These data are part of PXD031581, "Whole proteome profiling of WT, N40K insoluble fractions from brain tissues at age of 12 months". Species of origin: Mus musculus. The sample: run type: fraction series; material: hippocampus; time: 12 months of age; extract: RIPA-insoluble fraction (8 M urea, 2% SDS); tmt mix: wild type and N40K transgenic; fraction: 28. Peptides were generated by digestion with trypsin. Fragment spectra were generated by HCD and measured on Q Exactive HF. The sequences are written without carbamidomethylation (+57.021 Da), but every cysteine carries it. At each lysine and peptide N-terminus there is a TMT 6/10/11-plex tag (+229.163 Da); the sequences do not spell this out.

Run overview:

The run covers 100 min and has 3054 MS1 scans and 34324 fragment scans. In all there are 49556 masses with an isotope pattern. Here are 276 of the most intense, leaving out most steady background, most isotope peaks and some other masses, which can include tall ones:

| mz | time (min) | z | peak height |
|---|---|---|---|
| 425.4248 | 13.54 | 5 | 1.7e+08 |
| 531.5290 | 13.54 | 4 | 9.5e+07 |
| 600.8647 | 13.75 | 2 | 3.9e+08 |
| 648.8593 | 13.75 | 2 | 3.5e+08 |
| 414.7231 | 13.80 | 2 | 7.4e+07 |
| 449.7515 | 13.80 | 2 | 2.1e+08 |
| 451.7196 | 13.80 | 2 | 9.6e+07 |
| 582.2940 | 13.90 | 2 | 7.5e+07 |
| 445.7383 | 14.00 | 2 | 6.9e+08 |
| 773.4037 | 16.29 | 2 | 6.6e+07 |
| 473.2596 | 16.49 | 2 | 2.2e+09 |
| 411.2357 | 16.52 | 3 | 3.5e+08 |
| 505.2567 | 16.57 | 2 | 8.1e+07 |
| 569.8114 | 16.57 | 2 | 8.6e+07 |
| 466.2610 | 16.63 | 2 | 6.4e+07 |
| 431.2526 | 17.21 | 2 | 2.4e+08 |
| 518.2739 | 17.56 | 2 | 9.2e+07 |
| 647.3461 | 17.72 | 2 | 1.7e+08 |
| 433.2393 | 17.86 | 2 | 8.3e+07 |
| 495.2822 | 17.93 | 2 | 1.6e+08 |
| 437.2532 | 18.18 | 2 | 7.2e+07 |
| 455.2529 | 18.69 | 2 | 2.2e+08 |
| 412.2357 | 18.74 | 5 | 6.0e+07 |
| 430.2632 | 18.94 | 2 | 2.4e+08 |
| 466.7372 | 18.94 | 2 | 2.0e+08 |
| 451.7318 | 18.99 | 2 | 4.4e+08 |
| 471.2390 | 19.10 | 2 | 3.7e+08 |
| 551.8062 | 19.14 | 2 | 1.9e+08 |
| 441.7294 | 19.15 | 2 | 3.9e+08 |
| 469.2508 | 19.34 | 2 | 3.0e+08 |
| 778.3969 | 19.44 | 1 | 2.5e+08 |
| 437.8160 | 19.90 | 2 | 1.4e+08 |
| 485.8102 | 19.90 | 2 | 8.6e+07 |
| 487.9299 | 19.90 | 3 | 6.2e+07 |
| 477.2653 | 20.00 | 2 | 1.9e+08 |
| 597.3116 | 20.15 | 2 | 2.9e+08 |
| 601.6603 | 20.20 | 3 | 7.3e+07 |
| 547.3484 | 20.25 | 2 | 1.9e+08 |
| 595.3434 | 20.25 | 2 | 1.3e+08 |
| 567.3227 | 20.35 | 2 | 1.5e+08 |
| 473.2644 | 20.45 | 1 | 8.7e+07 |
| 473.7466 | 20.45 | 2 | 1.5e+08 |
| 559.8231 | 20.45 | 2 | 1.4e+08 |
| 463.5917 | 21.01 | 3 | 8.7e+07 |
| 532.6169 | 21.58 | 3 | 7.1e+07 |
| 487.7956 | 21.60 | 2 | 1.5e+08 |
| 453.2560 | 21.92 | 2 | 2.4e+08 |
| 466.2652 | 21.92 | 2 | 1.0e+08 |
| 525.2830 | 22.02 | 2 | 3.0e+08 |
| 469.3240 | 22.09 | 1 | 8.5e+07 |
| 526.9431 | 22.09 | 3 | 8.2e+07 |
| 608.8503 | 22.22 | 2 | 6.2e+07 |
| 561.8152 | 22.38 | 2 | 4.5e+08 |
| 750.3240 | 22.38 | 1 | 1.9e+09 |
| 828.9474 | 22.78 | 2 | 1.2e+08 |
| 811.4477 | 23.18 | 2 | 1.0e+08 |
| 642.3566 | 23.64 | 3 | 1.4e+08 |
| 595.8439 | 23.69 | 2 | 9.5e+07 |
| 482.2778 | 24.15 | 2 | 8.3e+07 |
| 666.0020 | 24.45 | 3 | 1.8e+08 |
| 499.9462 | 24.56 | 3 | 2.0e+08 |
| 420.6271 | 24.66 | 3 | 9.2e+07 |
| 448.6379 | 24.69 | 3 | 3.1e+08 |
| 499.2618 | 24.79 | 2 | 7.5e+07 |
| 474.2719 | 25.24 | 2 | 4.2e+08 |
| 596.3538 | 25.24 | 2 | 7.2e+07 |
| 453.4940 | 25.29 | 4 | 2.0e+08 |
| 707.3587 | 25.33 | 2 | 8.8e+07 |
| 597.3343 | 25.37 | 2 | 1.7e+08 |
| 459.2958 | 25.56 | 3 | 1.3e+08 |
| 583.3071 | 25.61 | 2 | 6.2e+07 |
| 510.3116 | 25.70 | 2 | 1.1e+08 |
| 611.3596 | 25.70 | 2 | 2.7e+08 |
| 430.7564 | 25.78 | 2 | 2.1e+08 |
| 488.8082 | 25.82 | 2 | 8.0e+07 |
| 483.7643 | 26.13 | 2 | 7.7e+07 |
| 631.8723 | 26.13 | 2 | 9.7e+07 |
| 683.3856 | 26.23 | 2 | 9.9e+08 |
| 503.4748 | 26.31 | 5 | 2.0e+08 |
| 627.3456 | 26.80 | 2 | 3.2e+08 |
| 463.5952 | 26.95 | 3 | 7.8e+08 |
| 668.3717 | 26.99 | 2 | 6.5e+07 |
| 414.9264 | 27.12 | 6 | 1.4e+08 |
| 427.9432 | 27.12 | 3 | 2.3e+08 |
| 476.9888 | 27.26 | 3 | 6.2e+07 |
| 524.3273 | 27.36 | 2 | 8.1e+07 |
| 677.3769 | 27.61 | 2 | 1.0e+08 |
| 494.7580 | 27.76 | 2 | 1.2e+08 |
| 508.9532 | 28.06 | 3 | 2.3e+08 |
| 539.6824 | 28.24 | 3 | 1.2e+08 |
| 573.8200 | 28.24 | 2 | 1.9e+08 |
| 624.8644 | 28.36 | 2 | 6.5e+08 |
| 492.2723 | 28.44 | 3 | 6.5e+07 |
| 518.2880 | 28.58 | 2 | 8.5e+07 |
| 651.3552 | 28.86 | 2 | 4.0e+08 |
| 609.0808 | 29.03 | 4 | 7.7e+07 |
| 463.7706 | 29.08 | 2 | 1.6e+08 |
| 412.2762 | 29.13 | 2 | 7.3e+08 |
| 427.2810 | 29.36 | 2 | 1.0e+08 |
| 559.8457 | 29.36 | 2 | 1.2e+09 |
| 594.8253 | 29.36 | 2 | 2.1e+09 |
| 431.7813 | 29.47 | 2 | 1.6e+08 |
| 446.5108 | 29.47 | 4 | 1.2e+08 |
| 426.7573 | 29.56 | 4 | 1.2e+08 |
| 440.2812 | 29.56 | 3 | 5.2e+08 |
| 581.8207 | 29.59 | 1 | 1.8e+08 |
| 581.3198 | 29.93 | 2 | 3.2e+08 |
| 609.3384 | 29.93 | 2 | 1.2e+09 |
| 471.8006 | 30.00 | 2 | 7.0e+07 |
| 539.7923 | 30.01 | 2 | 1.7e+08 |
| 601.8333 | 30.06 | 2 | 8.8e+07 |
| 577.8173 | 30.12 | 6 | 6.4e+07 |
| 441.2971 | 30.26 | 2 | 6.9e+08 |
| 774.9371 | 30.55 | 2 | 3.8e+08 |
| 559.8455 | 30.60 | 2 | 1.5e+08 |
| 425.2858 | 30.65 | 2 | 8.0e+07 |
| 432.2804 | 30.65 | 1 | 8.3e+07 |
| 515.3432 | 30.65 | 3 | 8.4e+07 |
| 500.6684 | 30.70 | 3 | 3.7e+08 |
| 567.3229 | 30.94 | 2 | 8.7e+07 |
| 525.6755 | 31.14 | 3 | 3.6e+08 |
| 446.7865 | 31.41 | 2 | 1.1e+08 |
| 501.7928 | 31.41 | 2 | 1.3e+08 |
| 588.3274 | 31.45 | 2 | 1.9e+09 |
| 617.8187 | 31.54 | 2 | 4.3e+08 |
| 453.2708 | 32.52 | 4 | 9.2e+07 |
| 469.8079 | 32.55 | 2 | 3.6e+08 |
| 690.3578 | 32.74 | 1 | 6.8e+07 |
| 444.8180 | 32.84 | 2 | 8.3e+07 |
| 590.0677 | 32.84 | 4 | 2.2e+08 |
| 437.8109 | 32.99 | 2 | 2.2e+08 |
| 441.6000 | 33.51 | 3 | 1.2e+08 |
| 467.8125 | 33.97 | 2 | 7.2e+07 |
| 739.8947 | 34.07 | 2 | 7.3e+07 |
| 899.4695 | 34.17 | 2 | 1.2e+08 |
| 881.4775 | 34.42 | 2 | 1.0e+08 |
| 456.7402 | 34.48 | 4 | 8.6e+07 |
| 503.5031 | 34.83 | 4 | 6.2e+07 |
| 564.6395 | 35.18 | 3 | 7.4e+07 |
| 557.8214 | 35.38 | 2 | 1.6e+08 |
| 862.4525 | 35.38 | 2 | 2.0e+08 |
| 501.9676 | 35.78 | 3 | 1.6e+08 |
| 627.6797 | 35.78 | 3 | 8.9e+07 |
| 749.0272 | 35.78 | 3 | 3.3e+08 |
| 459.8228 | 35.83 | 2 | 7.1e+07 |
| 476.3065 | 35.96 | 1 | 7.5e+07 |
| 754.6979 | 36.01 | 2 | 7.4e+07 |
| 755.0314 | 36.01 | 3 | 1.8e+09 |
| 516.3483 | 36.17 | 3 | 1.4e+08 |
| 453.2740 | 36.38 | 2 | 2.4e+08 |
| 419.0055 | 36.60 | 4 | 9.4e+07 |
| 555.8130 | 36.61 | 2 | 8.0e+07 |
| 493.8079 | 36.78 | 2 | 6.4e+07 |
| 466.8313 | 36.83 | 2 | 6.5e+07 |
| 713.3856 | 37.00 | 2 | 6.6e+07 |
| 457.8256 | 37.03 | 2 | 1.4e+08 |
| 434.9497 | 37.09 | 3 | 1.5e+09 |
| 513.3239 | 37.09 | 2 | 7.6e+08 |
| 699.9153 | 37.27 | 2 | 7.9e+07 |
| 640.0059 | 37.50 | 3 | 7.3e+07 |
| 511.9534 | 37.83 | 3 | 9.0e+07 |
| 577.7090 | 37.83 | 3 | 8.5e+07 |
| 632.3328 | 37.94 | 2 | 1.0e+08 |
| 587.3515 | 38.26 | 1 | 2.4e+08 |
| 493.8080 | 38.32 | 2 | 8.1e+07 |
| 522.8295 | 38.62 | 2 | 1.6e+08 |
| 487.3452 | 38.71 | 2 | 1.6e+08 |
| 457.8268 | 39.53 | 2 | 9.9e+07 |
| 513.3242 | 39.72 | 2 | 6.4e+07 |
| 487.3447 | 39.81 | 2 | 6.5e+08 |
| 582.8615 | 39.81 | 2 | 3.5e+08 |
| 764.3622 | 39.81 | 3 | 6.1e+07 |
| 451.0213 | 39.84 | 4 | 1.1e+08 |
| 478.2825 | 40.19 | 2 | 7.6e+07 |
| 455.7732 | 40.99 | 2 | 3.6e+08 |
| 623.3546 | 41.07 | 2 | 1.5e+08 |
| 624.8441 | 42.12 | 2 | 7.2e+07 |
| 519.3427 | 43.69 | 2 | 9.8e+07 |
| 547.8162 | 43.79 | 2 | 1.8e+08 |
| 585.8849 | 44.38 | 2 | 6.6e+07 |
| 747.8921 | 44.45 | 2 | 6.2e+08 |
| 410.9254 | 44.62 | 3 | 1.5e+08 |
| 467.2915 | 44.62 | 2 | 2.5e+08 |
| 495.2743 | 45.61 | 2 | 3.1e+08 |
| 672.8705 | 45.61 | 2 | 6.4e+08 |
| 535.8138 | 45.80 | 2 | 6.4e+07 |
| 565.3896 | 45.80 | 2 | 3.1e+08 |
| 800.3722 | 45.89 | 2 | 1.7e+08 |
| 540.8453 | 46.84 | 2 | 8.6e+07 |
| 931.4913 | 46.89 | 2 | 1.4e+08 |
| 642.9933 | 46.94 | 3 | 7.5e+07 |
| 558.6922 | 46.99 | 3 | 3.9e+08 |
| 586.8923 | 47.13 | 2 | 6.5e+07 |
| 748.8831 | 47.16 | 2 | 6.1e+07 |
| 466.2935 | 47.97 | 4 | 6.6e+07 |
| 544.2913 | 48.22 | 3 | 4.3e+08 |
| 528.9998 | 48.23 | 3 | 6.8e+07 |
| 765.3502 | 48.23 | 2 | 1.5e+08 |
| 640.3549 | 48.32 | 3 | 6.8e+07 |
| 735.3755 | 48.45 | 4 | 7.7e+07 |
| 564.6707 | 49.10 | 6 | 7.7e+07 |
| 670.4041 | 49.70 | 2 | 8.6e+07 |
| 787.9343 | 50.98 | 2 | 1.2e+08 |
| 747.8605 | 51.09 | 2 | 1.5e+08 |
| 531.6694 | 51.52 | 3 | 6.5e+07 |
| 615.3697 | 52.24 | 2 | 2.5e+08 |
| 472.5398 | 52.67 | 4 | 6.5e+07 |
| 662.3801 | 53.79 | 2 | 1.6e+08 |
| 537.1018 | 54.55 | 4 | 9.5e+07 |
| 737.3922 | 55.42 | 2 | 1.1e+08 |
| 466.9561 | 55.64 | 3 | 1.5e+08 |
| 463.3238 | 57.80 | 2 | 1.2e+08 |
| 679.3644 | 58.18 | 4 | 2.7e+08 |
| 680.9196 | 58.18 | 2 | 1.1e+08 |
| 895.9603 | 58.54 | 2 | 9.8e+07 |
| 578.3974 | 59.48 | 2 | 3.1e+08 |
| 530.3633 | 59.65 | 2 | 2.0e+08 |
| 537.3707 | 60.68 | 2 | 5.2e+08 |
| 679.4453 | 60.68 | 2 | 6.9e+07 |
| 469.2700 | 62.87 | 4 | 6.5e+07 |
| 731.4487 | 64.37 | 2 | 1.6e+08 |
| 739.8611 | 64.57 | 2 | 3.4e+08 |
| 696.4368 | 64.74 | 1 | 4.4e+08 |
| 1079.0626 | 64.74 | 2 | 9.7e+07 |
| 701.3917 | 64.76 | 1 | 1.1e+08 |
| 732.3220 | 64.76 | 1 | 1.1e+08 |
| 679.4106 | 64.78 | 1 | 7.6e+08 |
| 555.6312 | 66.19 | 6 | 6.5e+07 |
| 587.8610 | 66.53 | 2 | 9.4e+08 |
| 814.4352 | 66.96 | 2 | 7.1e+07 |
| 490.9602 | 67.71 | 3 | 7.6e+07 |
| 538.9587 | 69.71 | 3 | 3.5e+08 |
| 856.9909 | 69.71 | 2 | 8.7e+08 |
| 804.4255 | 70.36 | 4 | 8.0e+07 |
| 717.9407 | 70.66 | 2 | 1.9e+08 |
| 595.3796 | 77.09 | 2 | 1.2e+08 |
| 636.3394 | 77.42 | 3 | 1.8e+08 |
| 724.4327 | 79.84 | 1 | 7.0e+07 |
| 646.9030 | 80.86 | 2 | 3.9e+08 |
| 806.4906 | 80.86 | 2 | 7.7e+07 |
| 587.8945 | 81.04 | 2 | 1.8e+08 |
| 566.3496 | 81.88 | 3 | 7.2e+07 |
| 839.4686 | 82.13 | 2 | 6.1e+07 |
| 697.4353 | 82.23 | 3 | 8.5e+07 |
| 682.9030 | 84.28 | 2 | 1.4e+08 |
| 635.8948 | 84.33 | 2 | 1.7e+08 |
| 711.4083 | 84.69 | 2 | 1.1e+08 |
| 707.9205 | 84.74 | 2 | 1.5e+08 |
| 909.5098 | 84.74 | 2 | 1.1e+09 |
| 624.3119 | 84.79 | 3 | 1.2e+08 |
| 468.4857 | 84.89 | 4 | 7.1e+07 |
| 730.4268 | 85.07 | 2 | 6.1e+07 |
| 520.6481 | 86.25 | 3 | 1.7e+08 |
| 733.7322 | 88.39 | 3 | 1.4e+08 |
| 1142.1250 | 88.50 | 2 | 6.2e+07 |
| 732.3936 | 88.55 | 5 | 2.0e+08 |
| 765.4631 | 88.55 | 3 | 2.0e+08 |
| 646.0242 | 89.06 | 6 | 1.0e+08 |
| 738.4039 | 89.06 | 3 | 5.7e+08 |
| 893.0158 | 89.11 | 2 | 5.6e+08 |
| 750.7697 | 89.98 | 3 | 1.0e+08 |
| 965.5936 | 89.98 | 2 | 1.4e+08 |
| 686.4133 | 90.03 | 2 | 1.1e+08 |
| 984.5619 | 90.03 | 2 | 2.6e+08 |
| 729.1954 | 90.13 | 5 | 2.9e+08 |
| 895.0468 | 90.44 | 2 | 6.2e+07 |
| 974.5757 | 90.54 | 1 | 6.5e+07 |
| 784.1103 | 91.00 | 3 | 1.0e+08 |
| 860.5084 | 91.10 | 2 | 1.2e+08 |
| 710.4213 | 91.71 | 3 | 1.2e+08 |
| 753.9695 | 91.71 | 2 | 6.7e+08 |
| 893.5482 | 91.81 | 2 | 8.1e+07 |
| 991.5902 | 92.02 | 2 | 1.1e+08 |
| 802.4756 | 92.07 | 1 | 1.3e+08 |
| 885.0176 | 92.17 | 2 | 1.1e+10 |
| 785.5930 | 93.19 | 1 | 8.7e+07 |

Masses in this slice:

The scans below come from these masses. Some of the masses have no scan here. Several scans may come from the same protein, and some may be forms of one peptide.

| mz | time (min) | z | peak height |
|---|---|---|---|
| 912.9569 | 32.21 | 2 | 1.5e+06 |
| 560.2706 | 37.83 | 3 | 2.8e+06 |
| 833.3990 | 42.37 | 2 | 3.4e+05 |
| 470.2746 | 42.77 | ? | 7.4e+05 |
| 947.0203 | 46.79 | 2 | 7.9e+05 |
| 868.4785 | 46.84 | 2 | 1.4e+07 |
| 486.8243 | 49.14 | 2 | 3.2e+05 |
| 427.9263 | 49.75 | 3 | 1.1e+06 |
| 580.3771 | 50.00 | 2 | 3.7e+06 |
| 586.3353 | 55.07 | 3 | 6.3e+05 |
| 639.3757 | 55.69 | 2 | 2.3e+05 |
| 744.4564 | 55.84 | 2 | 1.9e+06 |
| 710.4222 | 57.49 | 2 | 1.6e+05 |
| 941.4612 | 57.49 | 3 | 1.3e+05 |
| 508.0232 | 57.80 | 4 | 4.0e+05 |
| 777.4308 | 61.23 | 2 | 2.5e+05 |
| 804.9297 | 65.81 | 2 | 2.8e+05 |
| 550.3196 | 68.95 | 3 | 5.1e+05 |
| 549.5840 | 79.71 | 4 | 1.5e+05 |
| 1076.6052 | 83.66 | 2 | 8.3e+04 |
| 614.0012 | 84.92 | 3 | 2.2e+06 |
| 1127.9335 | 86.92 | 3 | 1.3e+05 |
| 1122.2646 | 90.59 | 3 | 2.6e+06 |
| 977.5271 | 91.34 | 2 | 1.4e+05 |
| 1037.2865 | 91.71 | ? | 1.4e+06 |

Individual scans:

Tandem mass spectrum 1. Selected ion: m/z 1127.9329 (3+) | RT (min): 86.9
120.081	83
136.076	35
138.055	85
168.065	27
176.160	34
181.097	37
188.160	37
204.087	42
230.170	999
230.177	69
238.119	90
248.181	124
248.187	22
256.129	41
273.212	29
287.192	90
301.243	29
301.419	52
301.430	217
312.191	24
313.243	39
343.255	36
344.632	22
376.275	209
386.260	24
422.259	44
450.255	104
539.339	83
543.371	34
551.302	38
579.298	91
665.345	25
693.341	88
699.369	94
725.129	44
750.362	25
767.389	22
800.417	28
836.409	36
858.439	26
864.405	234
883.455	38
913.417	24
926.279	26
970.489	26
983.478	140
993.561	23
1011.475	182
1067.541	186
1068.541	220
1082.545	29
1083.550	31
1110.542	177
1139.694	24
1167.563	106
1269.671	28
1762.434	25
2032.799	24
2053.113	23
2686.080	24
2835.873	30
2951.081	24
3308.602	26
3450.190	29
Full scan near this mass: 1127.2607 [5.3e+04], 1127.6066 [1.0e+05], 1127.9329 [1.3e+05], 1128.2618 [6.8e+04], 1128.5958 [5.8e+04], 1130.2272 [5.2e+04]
What each peak is:
376.275 → y1 +K
539.339 → y2 +Y
699.369 → y3 +C
800.417 → y4 +T
287.192 → b1 +G
450.255 → b2 +Y
579.298 → b3 +E
693.341 → b4 +N
750.362 → b5 +G
864.405 → b6 +N
1011.475 → b7 +F
1110.542 → b8 +V
1167.563 → b9 +G
883.455 → y5-CH4SO
970.489 → y6-CH4SO
1067.541 → y7-CH4SO
422.259 → a2
551.302 → a3
665.345 → a4
836.409 → a6
983.478 → a7
1082.545 → a8
238.119 → int. GPT-H2O
256.129 → int. GPT
312.191 → int. PTI
120.081 → immonium F
136.076 → immonium Y
230.170 → whole tag
1068.541 → y7-CH4SO isotope
1083.550 → a8 isotope
Possible peptides:
#1 GYENGNFVGPTIISNVKPSM[Oxidation]TCYK with an M+2 precursor - 60%
#2 GYENGNFVGP[Oxidation]TIISNVKPSMTCYK with an M+2 precursor - 20%
#3 GYENGNFVGPTIISNVKP[Oxidation]SMTCYK with an M+2 precursor - 20%
These differ only in where the modification sits.

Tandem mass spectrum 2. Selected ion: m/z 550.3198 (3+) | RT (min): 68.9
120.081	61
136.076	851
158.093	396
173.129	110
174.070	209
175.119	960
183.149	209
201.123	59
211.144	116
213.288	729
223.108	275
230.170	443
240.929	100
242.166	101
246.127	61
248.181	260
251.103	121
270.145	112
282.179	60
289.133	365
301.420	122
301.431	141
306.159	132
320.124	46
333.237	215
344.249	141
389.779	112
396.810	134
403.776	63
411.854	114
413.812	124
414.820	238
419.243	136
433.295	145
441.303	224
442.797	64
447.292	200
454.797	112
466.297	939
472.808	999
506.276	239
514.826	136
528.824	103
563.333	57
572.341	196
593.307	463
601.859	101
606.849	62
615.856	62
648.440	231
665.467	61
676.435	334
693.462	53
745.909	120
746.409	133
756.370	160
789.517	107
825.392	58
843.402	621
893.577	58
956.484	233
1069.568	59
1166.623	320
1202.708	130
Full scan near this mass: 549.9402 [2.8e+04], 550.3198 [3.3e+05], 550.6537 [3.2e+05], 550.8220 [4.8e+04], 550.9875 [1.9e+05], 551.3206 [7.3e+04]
What each peak is:
175.119 → y1 +R
306.159 → y2 +M
419.243 → y3 +L
506.276 → y4 +S
593.307 → y5 +S
756.370 → y6 +Y
843.402 → y7 +S
956.484 → y8 +L
1069.568 → y9 +L
1166.623 → y10 +P
242.166 → b2++ +PR
693.462 → b4 +PL
403.776 → b5++ +L
893.577 → b6 +S
447.292 → b6++
528.824 → b7++ +Y
572.341 → b8++ +S
615.856 → b9++ +S
158.093 → y1-NH3
289.133 → y2-NH3
825.392 → y7-H2O
466.297 → b2-NH3
282.179 → b3-NH3++
676.435 → b4-NH3
789.517 → b5-NH3
563.333 → b8-H2O++
606.849 → b9-H2O++
665.467 → a4
173.129 → int. LS-CO
183.149 → int. PL-CO
201.123 → int. LS
211.144 → int. PL
223.108 → int. SY-CO
251.103 → int. SY
136.076 → immonium Y
230.170 → whole tag
Possible peptides:
#1 PRPLLSYSSLMR - 99%

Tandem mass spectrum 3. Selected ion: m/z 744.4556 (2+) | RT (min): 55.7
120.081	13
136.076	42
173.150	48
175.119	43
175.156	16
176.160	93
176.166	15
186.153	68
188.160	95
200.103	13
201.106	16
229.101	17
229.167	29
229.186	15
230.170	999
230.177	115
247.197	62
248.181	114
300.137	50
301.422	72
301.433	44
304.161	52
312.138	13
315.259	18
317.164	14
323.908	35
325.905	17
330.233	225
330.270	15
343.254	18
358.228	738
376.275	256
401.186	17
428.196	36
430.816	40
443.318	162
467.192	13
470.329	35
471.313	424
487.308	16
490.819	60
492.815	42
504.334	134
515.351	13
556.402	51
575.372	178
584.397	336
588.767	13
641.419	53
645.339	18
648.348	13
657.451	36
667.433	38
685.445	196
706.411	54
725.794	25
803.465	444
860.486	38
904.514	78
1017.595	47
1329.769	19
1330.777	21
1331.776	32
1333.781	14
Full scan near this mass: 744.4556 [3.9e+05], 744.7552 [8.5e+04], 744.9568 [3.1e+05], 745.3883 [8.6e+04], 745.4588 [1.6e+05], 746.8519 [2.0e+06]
What each peak is:
376.275 → y1 +K
504.334 → y2 +Q
575.372 → y3 +A
706.411 → y4 +M
803.465 → y5 +P
904.514 → y6 +T
1017.595 → y7 +L
358.228 → b1 +Q
471.313 → b2 +I
584.397 → b3 +L
685.445 → b4 +T
487.308 → y2-NH3
667.433 → b4-H2O
330.233 → a1
443.318 → a2
556.402 → a3
657.451 → a4
200.103 → int. AQ
201.106 → int. PM-CO
229.101 → int. PM
300.137 → int. PMA
401.186 → int. TPMA
428.196 → int. PMAQ
230.170 → whole tag
Possible peptides:
#1 QILTPMAQK - 99%

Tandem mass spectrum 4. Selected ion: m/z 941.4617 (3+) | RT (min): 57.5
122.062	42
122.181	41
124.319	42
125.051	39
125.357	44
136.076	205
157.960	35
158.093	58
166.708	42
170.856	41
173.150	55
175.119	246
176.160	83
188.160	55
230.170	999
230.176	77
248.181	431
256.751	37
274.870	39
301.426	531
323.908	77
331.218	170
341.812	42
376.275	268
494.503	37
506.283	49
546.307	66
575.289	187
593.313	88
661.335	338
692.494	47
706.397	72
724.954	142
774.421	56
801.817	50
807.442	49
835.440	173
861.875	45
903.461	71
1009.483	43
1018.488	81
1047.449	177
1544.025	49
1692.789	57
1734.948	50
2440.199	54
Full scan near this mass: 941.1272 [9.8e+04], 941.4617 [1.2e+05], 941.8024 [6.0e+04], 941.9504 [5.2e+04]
What each peak is:
376.275 → y1 +K
331.218 → b1 +T
546.307 → b3 +TN
661.335 → b4 +D
774.421 → b5 +L
903.461 → b6 +E
1018.488 → b7 +D
136.076 → immonium Y
230.170 → whole tag
Possible peptides:
#1 TTNDLEDSYGQEWTYEQRK with an M+1 precursor - 85%
#2 none of these - 15%

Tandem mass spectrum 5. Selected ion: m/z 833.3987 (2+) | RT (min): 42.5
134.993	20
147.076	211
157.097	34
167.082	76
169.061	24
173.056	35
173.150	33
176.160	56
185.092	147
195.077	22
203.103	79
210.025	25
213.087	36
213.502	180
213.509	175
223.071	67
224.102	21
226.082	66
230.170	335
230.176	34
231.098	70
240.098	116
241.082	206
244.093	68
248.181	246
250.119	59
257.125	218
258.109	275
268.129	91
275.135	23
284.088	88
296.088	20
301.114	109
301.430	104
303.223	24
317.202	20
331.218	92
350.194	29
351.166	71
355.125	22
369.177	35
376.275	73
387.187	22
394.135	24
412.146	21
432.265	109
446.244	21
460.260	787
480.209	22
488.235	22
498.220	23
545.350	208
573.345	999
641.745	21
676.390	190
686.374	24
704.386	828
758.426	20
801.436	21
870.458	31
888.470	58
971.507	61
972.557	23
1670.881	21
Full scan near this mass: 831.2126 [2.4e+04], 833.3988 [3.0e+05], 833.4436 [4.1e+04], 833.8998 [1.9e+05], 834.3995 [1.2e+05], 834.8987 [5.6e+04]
What each peak is:
147.076 → y1 +Q
275.135 → y2 +Q
331.218 → b1 +T
460.260 → b2 +E
573.345 → b3 +L
704.386 → b4 +M
801.436 → b5 +P
888.470 → b6 +S
257.125 → y2-H2O
258.109 → y2-NH3
686.374 → b4-H2O
870.458 → b6-H2O
971.507 → b7-H2O
303.223 → a1
432.265 → a2
545.350 → a3
676.390 → a4
157.097 → int. PS-CO
167.082 → int. PS-H2O
173.056 → int. GD
185.092 → int. PS
203.103 → int. TT
213.087 → int. TE-H2O
231.098 → int. TE
244.093 → int. DQ
301.114 → int. GDQ
387.187 → int. PSTT
230.170 → whole tag
Possible peptides:
#1 TELMPSTTEGDQQ - 99%

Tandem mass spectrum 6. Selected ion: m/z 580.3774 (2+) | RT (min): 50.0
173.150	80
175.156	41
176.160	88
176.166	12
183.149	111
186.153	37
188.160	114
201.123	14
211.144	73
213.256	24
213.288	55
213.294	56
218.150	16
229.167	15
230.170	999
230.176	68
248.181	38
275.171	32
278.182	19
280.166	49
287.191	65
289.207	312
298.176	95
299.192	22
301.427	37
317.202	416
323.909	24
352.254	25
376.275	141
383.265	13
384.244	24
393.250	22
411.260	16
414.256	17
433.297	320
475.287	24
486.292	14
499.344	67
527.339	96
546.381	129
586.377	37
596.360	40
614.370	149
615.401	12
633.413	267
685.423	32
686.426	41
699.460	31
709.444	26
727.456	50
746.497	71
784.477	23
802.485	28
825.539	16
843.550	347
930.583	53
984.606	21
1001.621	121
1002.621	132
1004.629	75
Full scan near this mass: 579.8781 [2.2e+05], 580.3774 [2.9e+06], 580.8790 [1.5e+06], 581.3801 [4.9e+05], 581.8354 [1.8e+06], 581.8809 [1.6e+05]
What each peak is:
376.275 → y1 +K
433.297 → y2 +G
546.381 → y3 +L
633.413 → y4 +S
746.497 → y5 +L
843.550 → y6 +P
317.202 → b1 +S
414.256 → b2 +P
527.339 → b3 +L
614.370 → b4 +S
727.456 → b5 +L
784.477 → b6 +G
615.401 → y4-H2O
825.539 → y6-H2O
596.360 → b4-H2O
709.444 → b5-H2O
289.207 → a1
499.344 → a3
586.377 → a4
699.460 → a5
183.149 → int. PL-CO
201.123 → int. LS
211.144 → int. PL
280.166 → int. PLS-H2O
298.176 → int. PLS
411.260 → int. PLSL
230.170 → whole tag
Possible peptides:
#1 SPLSLGK - 99%

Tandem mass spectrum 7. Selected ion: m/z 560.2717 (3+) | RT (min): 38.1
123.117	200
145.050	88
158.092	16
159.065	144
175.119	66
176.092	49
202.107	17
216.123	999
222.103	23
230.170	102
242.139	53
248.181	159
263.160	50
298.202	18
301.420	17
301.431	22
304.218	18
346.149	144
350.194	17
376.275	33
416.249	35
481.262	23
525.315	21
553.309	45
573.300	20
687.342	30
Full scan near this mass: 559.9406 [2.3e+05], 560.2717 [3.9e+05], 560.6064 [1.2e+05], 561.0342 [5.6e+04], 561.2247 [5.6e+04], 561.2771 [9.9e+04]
What each peak is: no ion series assigned
Possible peptides: unidentified

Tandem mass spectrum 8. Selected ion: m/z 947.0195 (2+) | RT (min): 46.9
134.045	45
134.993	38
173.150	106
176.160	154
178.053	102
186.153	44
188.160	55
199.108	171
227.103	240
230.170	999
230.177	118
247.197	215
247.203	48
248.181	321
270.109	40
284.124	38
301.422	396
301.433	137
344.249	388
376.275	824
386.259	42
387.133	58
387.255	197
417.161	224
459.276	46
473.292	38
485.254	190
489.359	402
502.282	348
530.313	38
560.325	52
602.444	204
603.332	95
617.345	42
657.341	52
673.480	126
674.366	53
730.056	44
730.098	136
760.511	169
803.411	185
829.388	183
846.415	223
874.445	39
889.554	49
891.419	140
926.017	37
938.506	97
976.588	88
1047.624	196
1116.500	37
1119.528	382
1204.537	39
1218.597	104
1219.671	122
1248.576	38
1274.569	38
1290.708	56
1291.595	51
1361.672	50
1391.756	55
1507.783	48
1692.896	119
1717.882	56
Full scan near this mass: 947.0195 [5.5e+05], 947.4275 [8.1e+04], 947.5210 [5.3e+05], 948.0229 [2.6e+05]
What each peak is:
376.275 → y1 +K
489.359 → y2 +L
602.444 → y3 +L
673.480 → y4 +A
760.511 → y5 +S
889.554 → y6 +E
976.588 → y7 +S
1047.624 → y8 +A
1219.671 → y10 +GD
1290.708 → y11 +A
1391.756 → y12 +T
387.255 → b1 +R[Deamidated]
502.282 → b2 +D
603.332 → b3 +T
674.366 → b4 +A
846.415 → b6 +GD
1291.595 → b11
485.254 → b2-NH3
657.341 → b4-NH3
829.388 → b6-NH3
1116.500 → b9-NH3
1274.569 → b11-NH3
938.506 → p-NH3++
230.170 → whole tag
Possible peptides:
#1 R[Deamidated]DTAGDASESALLK - 90%

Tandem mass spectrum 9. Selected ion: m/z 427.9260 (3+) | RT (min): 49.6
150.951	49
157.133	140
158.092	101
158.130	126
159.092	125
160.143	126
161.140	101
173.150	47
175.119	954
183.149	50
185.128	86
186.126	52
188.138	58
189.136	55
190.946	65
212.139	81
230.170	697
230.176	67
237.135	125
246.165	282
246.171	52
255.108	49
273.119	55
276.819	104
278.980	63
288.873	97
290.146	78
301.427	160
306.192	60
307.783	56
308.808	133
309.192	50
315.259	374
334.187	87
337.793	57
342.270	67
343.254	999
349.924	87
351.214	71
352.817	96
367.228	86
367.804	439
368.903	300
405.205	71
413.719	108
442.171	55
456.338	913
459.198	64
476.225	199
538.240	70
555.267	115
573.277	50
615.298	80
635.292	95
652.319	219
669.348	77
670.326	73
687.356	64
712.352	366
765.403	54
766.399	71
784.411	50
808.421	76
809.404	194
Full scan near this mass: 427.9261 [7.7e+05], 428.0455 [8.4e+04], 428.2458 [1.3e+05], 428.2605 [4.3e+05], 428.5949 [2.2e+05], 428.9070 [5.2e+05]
What each peak is:
175.119 → y1 +R
290.146 → y2 +D
476.225 → y3 +W
413.719 → y6++ +PPR
343.254 → b1 +I
456.338 → b2 +L
158.092 → y1-NH3
273.119 → y2-NH3
459.198 → y3-NH3
615.298 → y4-NH3
712.352 → y5-NH3
808.421 → y6-H2O
809.404 → y6-NH3
405.205 → y6-NH3++
315.259 → a1
351.214 → int. PPR
555.267 → int. PRWD
652.319 → int. PPRWD
159.092 → immonium W
230.170 → whole tag
Possible peptides:
#1 ILPPRWDR - 98%

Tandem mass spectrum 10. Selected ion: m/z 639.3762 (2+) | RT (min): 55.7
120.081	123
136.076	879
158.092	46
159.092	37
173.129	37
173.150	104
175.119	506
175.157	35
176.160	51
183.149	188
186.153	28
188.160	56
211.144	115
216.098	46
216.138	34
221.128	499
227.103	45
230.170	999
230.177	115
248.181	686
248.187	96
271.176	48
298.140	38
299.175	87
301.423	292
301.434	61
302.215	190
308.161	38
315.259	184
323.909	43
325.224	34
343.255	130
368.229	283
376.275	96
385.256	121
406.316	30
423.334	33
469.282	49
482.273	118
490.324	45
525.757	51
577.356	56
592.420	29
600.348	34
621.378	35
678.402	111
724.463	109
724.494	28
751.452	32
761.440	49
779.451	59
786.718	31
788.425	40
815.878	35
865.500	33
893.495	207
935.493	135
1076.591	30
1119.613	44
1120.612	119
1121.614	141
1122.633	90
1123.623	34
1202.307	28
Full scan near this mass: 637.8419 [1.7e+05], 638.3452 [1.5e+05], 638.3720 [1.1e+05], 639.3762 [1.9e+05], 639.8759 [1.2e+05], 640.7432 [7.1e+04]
What each peak is:
175.119 → y1 +R
385.256 → y3 +PI
600.348 → y5 +TN
788.425 → y7 +ST
935.493 → y8 +F
343.255 → b1 +I
490.324 → b2 +F
577.356 → b3 +S
678.402 → b4 +T
779.451 → b5 +T
893.495 → b6 +N
158.092 → y1-NH3
271.176 → y2-NH3
368.229 → y3-NH3
482.273 → y4-NH3
761.440 → b5-H2O
315.259 → a1
751.452 → a5
865.500 → a6
120.081 → immonium F
230.170 → whole tag
Possible peptides:
#1 IFSTTNPIR - 99%

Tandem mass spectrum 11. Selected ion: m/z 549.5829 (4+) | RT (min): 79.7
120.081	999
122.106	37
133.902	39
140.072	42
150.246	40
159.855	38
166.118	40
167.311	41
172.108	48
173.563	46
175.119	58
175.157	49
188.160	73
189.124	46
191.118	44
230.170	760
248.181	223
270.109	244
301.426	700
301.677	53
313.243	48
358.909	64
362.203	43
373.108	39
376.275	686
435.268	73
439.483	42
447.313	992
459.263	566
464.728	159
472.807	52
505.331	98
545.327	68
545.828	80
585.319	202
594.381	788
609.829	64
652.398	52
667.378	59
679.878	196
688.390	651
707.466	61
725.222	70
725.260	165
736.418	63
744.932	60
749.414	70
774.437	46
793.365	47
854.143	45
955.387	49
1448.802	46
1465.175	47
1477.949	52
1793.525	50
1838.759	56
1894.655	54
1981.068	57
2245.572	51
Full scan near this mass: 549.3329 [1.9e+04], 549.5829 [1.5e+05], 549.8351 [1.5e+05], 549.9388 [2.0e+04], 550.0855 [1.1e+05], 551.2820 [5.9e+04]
What each peak is:
376.275 → y1 +K
447.313 → y2 +A
594.381 → y3 +F
707.466 → y4 +I
545.327 → y8++
301.677 → b3++ +TRD
749.414 → b4 +F
688.390 → b8++
459.263 → b8+++
744.932 → b9++ +L
585.319 → b3-NH3
679.878 → b8-NH3++
736.418 → b9-NH3++
270.109 → int. PGD
505.331 → int. FK
120.081 → immonium F
230.170 → whole tag
545.828 → y8++ isotope
Possible peptides:
#1 TRDFKPGDLIFAK - 99%

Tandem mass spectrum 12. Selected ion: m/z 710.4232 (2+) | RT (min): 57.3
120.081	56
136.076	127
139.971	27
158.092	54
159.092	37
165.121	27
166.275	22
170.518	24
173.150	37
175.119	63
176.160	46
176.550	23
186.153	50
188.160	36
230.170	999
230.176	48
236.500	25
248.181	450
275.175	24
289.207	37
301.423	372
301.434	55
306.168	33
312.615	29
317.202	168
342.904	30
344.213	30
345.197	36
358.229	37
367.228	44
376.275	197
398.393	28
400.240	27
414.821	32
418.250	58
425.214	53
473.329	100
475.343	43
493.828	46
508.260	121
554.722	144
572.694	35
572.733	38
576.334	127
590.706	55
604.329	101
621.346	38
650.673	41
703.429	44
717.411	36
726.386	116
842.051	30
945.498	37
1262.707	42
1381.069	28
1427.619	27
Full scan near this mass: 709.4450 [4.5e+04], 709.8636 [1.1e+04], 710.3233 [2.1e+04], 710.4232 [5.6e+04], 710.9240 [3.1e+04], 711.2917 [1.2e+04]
What each peak is:
376.275 → y1 +K
475.343 → y2 +V
703.429 → y4 +NN
317.202 → b1 +S
418.250 → b2 +T
604.329 → b3 +W
717.411 → b4 +L
945.498 → b6 +NN
400.240 → b2-H2O
289.207 → a1
576.334 → a3
159.092 → immonium W
230.170 → whole tag
Possible peptides:
#1 STWLNNVK - 99%

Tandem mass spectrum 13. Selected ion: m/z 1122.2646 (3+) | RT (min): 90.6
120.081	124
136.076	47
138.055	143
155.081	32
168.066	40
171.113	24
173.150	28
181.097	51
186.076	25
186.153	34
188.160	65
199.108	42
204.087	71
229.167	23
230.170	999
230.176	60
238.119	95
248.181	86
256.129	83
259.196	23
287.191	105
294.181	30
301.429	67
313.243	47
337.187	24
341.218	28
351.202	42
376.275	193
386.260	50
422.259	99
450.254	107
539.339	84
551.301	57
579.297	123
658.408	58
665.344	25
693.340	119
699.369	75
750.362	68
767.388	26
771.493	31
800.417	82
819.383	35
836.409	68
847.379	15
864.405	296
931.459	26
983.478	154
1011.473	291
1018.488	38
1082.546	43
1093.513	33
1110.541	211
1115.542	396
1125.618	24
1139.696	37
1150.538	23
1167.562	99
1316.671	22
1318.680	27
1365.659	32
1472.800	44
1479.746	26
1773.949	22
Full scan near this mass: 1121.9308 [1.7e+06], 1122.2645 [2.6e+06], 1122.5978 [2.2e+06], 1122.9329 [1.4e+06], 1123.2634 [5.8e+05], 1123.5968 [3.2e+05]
What each peak is:
376.275 → y1 +K
539.339 → y2 +Y
699.369 → y3 +C
800.417 → y4 +T
931.459 → y5 +M
1018.488 → y6 +S
1115.542 → y7 +P
1472.800 → y8 +K
287.191 → b1 +G
450.254 → b2 +Y
579.297 → b3 +E
693.340 → b4 +N
750.362 → b5 +G
864.405 → b6 +N
1011.473 → b7 +F
1110.541 → b8 +V
1167.562 → b9 +G
1365.659 → b11 +PT
847.379 → b6-NH3
1093.513 → b8-NH3
1150.538 → b9-NH3
259.196 → a1
422.259 → a2
551.301 → a3
665.344 → a4
836.409 → a6
983.478 → a7
1082.546 → a8
155.081 → int. GP
171.113 → int. PT-CO
181.097 → int. PT-H2O
199.108 → int. PT
238.119 → int. GPT-H2O
256.129 → int. GPT
658.408 → int. SNVK
120.081 → immonium F
136.076 → immonium Y
230.170 → whole tag
Possible peptides:
#1 GYENGNFVGPTIISNVKPSMTCYK with an M+1 precursor - 80%
#2 GYENGNFVGPTIISN[Deamidated]VKPSMTCYK - 15%
A deamidated peptide is hard to tell from a heavier isotope of the unmodified one.

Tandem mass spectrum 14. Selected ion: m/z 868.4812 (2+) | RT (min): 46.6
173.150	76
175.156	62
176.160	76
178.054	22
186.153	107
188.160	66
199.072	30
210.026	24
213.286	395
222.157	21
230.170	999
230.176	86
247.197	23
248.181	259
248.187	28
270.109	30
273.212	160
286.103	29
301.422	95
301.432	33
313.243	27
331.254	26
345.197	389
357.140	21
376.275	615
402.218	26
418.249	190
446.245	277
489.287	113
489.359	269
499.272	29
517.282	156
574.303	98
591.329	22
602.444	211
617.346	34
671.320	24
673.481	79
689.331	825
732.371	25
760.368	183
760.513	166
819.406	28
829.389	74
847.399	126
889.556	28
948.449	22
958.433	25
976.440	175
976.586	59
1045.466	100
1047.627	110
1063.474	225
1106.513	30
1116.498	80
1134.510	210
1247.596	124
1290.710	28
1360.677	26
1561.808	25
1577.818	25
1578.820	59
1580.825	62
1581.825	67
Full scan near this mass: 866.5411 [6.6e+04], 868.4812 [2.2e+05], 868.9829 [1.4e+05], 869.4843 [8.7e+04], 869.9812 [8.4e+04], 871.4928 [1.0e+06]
Against scan 8, this peptide measures about 157.08 Da lighter. The peaks in common include that scan's y2, y3, y4, y5, y6, y7, y8 and y11. Shifted by that mass: that scan's b2 to 345.197 (b1 here), b3 to 446.245 (b2 here), b4 to 517.282 (b3 here), b6 to 689.331 (b5 here), b11 to 1134.510 (b10 here).
What each peak is:
376.275 → y1 +K
489.359 → y2 +L
602.444 → y3 +L
673.481 → y4 +A
760.513 → y5 +S
889.556 → y6 +E
976.586 → y7 +S
1047.627 → y8 +A
1290.710 → y11 +AGD
345.197 → b1 +D
446.245 → b2 +T
517.282 → b3 +A
574.303 → b4 +G
689.331 → b5 +D
760.368 → b6 +A
847.399 → b7 +S
976.440 → b8 +E
1063.474 → b9 +S
1134.510 → b10 +A
1247.596 → b11 +L
1360.677 → b12 +L
499.272 → b3-H2O
671.320 → b5-H2O
829.389 → b7-H2O
958.433 → b8-H2O
1045.466 → b9-H2O
1116.498 → b10-H2O
418.249 → a2
489.287 → a3
732.371 → a6
819.406 → a7
948.449 → a8
1106.513 → a10
230.170 → whole tag
Possible peptides:
#1 DTAGDASESALLK - 99%

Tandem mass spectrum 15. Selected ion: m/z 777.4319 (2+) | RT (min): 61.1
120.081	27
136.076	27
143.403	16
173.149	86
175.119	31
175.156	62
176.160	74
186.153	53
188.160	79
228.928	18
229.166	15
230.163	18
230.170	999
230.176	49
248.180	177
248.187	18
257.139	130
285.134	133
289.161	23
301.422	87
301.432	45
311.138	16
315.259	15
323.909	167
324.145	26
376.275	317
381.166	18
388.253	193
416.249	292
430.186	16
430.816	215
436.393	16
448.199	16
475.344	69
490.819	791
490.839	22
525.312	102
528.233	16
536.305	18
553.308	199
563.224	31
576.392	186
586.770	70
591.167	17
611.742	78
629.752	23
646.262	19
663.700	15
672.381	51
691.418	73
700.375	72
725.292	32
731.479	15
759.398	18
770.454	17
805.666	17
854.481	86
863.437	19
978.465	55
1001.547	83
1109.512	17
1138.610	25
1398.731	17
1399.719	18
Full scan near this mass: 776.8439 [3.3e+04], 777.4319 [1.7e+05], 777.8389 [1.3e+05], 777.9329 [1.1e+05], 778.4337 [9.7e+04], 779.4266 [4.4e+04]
What each peak is:
376.275 → y1 +K
475.344 → y2 +V
576.392 → y3 +T
691.418 → y4 +D
854.481 → y5 +Y
1001.547 → y6 +F
1138.610 → y7 +H
416.249 → b1 +W
553.308 → b2 +H
700.375 → b3 +F
863.437 → b4 +Y
978.465 → b5 +D
388.253 → a1
525.312 → a2
672.381 → a3
448.199 → int. HFY
563.224 → int. HFYD
120.081 → immonium F
136.076 → immonium Y
230.170 → whole tag
Possible peptides:
#1 WHFYDTVK - 99%

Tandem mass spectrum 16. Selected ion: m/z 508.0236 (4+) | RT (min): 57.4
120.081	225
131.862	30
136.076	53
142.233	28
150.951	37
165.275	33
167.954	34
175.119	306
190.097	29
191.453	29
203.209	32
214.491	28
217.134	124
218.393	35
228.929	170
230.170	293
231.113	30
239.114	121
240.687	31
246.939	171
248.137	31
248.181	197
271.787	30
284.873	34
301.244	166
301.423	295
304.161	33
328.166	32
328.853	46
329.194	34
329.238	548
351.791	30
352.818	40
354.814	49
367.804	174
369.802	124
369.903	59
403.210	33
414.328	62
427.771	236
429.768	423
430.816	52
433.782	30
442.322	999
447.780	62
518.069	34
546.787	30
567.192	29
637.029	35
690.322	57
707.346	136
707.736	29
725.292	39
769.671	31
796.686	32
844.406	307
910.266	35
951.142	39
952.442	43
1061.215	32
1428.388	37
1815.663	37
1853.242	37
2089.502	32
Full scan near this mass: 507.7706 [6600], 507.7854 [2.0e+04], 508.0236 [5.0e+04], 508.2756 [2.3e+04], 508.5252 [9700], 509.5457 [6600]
What each peak is: no ion series assigned
Possible peptides: unidentified

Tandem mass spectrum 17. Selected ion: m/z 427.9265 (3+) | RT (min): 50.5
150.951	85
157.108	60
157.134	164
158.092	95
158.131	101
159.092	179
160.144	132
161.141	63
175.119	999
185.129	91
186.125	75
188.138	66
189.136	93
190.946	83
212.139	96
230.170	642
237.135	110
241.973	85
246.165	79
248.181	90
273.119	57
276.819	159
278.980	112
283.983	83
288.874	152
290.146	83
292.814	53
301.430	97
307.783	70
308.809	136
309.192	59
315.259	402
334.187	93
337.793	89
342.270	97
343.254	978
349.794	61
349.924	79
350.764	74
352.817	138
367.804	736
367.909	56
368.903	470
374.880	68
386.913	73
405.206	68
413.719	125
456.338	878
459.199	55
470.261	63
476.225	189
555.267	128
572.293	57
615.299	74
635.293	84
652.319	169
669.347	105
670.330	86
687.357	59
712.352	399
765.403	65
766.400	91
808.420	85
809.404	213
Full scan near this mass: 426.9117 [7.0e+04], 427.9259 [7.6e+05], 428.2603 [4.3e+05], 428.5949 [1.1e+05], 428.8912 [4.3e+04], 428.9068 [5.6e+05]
Same precursor as scan 9. The peaks in common include that scan's b1, b2, y1, y2, y3 and y6++.
What each peak is:
175.119 → y1 +R
290.146 → y2 +D
476.225 → y3 +W
413.719 → y6++ +PPR
470.261 → y7++ +L
343.254 → b1 +I
456.338 → b2 +L
157.108 → y1-H2O
158.092 → y1-NH3
273.119 → y2-NH3
459.199 → y3-NH3
615.299 → y4-NH3
712.352 → y5-NH3
808.420 → y6-H2O
809.404 → y6-NH3
405.206 → y6-NH3++
315.259 → a1
555.267 → int. PRWD
652.319 → int. PPRWD
159.092 → immonium W
230.170 → whole tag
Possible peptides:
#1 ILPPRWDR - 98%

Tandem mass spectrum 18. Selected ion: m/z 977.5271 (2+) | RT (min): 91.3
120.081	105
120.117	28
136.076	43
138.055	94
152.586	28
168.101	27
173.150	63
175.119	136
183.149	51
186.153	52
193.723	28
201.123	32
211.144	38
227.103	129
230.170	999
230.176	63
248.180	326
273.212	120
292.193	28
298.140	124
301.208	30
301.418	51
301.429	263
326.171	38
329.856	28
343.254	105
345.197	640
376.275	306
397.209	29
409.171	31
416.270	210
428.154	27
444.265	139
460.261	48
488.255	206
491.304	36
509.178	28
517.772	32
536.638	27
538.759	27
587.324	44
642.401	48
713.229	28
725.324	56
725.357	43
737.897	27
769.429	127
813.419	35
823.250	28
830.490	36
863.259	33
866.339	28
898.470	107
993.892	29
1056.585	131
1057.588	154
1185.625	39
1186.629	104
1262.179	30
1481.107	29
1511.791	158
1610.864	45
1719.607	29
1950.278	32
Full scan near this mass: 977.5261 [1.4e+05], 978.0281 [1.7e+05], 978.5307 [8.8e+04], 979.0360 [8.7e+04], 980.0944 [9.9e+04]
What each peak is:
175.119 → y1 +R
830.490 → y7
1056.585 → y9 +PE
1185.625 → y10 +E
345.197 → b1 +D
444.265 → b2 +V
769.429 → b5 +PLD
898.470 → b6 +E
416.270 → a2
298.140 → int. PEA
326.171 → int. PLD
230.170 → whole tag
1057.588 → y9 isotope
Possible peptides:
#1 DVPLDEPEAIVVLCR - 90%

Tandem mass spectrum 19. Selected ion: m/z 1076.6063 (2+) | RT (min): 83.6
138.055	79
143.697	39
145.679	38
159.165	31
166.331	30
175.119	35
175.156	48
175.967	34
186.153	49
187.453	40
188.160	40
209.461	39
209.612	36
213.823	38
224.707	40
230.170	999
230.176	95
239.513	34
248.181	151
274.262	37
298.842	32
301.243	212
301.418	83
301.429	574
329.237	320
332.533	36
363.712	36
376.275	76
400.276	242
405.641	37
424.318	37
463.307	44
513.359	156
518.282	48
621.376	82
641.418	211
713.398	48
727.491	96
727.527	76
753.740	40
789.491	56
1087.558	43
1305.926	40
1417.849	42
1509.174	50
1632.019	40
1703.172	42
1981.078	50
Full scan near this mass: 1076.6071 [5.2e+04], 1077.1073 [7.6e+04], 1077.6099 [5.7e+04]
What each peak is:
376.275 → y1 +K
463.307 → y2 +S
621.376 → y4 +SA
329.237 → b1 +V
400.276 → b2 +A
513.359 → b3 +L
641.418 → b4 +Q
301.243 → a1
230.170 → whole tag
Possible peptides:
#1 VALQFTGLGGQTESASK - 90%

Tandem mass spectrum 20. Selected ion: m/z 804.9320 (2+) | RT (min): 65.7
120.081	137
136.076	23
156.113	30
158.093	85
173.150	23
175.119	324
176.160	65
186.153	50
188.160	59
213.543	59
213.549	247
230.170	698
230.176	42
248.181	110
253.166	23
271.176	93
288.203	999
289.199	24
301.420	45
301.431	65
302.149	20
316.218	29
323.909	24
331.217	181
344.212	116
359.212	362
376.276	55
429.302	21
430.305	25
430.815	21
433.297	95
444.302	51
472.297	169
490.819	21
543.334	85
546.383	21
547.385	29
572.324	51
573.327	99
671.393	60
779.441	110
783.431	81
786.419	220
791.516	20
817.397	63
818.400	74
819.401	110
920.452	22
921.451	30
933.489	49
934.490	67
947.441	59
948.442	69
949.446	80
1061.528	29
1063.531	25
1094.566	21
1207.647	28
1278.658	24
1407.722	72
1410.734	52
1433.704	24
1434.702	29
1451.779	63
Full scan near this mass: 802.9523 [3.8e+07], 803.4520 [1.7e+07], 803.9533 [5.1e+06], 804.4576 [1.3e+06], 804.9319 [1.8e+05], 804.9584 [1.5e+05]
What each peak is: no ion series assigned
Possible peptides: no peptide assigned

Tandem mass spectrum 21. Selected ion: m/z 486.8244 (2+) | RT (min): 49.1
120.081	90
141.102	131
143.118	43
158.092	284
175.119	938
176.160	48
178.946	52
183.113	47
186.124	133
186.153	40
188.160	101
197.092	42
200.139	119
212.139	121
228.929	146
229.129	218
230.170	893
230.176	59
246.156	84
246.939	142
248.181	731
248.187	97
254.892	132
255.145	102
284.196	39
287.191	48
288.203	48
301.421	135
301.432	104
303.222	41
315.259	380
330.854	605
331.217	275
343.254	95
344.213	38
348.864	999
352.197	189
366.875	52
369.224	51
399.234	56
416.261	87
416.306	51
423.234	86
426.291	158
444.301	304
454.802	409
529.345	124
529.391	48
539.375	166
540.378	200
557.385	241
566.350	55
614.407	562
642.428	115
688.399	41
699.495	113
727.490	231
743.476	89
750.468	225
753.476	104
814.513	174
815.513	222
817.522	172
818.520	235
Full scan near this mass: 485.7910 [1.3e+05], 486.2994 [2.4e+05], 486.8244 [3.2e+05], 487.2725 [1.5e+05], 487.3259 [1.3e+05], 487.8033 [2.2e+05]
What each peak is:
175.119 → y1 +R
246.156 → y2 +A
416.261 → y4 +GL
529.345 → y5 +L
642.428 → y6 +L
331.217 → b1 +T
444.301 → b2 +L
557.385 → b3 +L
614.407 → b4 +G
727.490 → b5 +L
158.092 → y1-NH3
229.129 → y2-NH3
399.234 → y4-NH3
426.291 → b2-H2O
539.375 → b3-H2O
303.222 → a1
416.306 → a2
529.391 → a3
699.495 → a5
284.196 → int. LLG
230.170 → whole tag
Possible peptides:
#1 TLLGLAR - 55%
#2 TLIGLAR - 15%
#3 TILGIAR - 15%
#4 none of these - 15%
The sequence fits with Ile and with Leu.

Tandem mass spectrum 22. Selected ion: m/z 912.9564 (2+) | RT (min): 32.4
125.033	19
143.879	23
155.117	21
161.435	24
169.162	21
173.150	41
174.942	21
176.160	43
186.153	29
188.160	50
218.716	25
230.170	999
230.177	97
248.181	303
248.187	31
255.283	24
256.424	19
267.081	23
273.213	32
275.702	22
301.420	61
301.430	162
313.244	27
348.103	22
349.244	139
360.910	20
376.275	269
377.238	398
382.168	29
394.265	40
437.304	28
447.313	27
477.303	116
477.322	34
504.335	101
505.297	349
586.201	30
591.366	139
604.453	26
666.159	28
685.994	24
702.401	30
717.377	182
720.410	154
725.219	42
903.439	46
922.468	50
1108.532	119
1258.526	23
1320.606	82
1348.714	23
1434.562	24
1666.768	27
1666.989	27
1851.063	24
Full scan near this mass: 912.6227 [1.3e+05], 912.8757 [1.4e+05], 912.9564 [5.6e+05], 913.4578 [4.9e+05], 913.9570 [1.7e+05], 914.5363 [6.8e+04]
What each peak is:
376.275 → y1 +K
447.313 → y2 +A
504.335 → y3 +G
591.366 → y4 +S
720.410 → y5 +E
922.468 → y7 +SD
1108.532 → y9 +GE
1320.606 → y11 +PD
377.238 → b1 +F
505.297 → b2 +Q
717.377 → b4 +PD
903.439 → b6 +GE
702.401 → y5-H2O
349.244 → a1
477.303 → a2
230.170 → whole tag
Possible peptides:
#1 FQPDGESDESGAK - 99%

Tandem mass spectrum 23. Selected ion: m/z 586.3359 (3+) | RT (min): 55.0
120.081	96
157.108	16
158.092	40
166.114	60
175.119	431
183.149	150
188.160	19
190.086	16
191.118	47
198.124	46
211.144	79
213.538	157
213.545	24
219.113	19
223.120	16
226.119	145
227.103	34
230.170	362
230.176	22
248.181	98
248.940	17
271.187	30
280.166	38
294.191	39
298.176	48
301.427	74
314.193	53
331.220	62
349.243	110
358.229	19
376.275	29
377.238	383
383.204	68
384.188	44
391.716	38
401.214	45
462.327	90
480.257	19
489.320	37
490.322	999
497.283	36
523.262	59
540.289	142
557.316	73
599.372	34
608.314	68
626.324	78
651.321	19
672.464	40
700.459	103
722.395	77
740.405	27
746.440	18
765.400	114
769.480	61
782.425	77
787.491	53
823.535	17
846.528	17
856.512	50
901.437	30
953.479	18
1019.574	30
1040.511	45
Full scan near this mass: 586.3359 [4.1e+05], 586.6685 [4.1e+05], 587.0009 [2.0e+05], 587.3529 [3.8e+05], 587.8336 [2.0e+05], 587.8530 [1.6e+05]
What each peak is:
175.119 → y1 +R
331.220 → y2 +R
166.114 → y2++
557.316 → y4 +PE
782.425 → y6 +PQ
391.716 → y6++
377.238 → b1 +F
490.322 → b2 +L
700.459 → b4 +PI
787.491 → b5 +S
157.108 → y1-H2O
158.092 → y1-NH3
314.193 → y2-NH3
540.289 → y4-NH3
765.400 → y6-NH3
383.204 → y6-NH3++
953.479 → y8-NH3
1040.511 → y9-NH3
769.480 → b5-H2O
856.512 → b6-H2O
349.243 → a1
462.327 → a2
672.464 → a4
183.149 → int. LP-CO
198.124 → int. PQ-CO
211.144 → int. LP
226.119 → int. PQ
227.103 → int. PE
280.166 → int. PIS-H2O
298.176 → int. PIS
608.314 → int. PQPER
120.081 → immonium F
230.170 → whole tag
Possible peptides:
#1 FLPISSTPQPERR - 99%

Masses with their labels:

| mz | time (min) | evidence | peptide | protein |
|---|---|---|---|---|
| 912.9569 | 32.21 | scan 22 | FQPDGESDESGAK | Pum3 |
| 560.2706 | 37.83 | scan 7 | unlabelled | - |
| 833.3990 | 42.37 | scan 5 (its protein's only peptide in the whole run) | TELMPSTTEGDQQ | Cmtm5 (rests on one peptide) |
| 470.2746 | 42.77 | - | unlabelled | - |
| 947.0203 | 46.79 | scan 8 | R[Deamidated]DTAGDASESALLK | Atp1a2 |
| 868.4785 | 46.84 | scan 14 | DTAGDASESALLK | Atp1a2 |
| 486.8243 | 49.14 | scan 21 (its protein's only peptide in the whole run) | TLLGLAR (uncertain) | Serac1 (or a close relative), if the peptide is right (rests on one peptide) |
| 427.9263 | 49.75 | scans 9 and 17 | ILPPRWDR | Shfl |
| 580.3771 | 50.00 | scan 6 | SPLSLGK | Cacna1e |
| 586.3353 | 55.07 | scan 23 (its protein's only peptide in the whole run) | FLPISSTPQPERR | Spire1 (rests on one peptide) |
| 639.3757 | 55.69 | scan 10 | IFSTTNPIR | Cacna1e |
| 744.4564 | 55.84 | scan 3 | QILTPMAQK | Pum3 |
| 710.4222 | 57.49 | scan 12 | STWLNNVK | Urb1 |
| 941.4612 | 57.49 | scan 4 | TTNDLEDSYGQEWTYEQRK with an M+1 precursor | Atp1a2 |
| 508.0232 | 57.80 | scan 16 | unlabelled | - |
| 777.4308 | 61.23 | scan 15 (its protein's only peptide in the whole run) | WHFYDTVK | Sdha (rests on one peptide) |
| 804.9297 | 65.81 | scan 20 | unlabelled | - |
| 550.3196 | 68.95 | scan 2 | PRPLLSYSSLMR | Cacna1e |
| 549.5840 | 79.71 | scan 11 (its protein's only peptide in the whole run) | TRDFKPGDLIFAK | Psip1 (rests on one peptide) |
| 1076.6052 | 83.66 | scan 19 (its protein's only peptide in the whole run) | VALQFTGLGGQTESASK | Ctc1 (rests on one peptide) |
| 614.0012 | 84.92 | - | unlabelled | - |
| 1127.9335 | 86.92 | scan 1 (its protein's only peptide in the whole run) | GYENGNFVGPTIISNVKPSM[Oxidation]TCYK with an M+2 precursor (site uncertain) | Aldh6a1 (rests on one peptide) |
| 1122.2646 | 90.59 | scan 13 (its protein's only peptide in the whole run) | GYENGNFVGPTIISNVKPSMTCYK with an M+1 precursor (uncertain) | Aldh6a1 (rests on one peptide) |
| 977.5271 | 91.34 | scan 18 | DVPLDEPEAIVVLCR | Urb1 |
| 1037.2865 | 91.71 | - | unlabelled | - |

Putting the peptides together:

- Scans 2, 6 and 10: 3 peptides of Voltage-dependent R-type calcium channel subunit alpha-1E (Cacna1e, Q61290). These scans cover residues 873-879, 1138-1146 and 2126-2137 of its 2272 residues.
- Scans 3 and 22: 2 peptides of Pumilio homolog 3 (Pum3, Q8BKS9). These scans cover residues 93-105 and 310-318 of its 647 residues.
- Scans 4, 8 and 14: 3 peptides of Sodium/potassium-transporting ATPase subunit alpha-2 (Atp1a2, Q6PIE5). These scans cover residues 443-456 and 891-909 of its 1020 residues.
- Scans 12 and 18: 2 peptides of Nucleolar pre-ribosomal-associated protein 1 (Urb1, Q571H0). These scans cover residues 388-395 and 2247-2261 of its 2274 residues.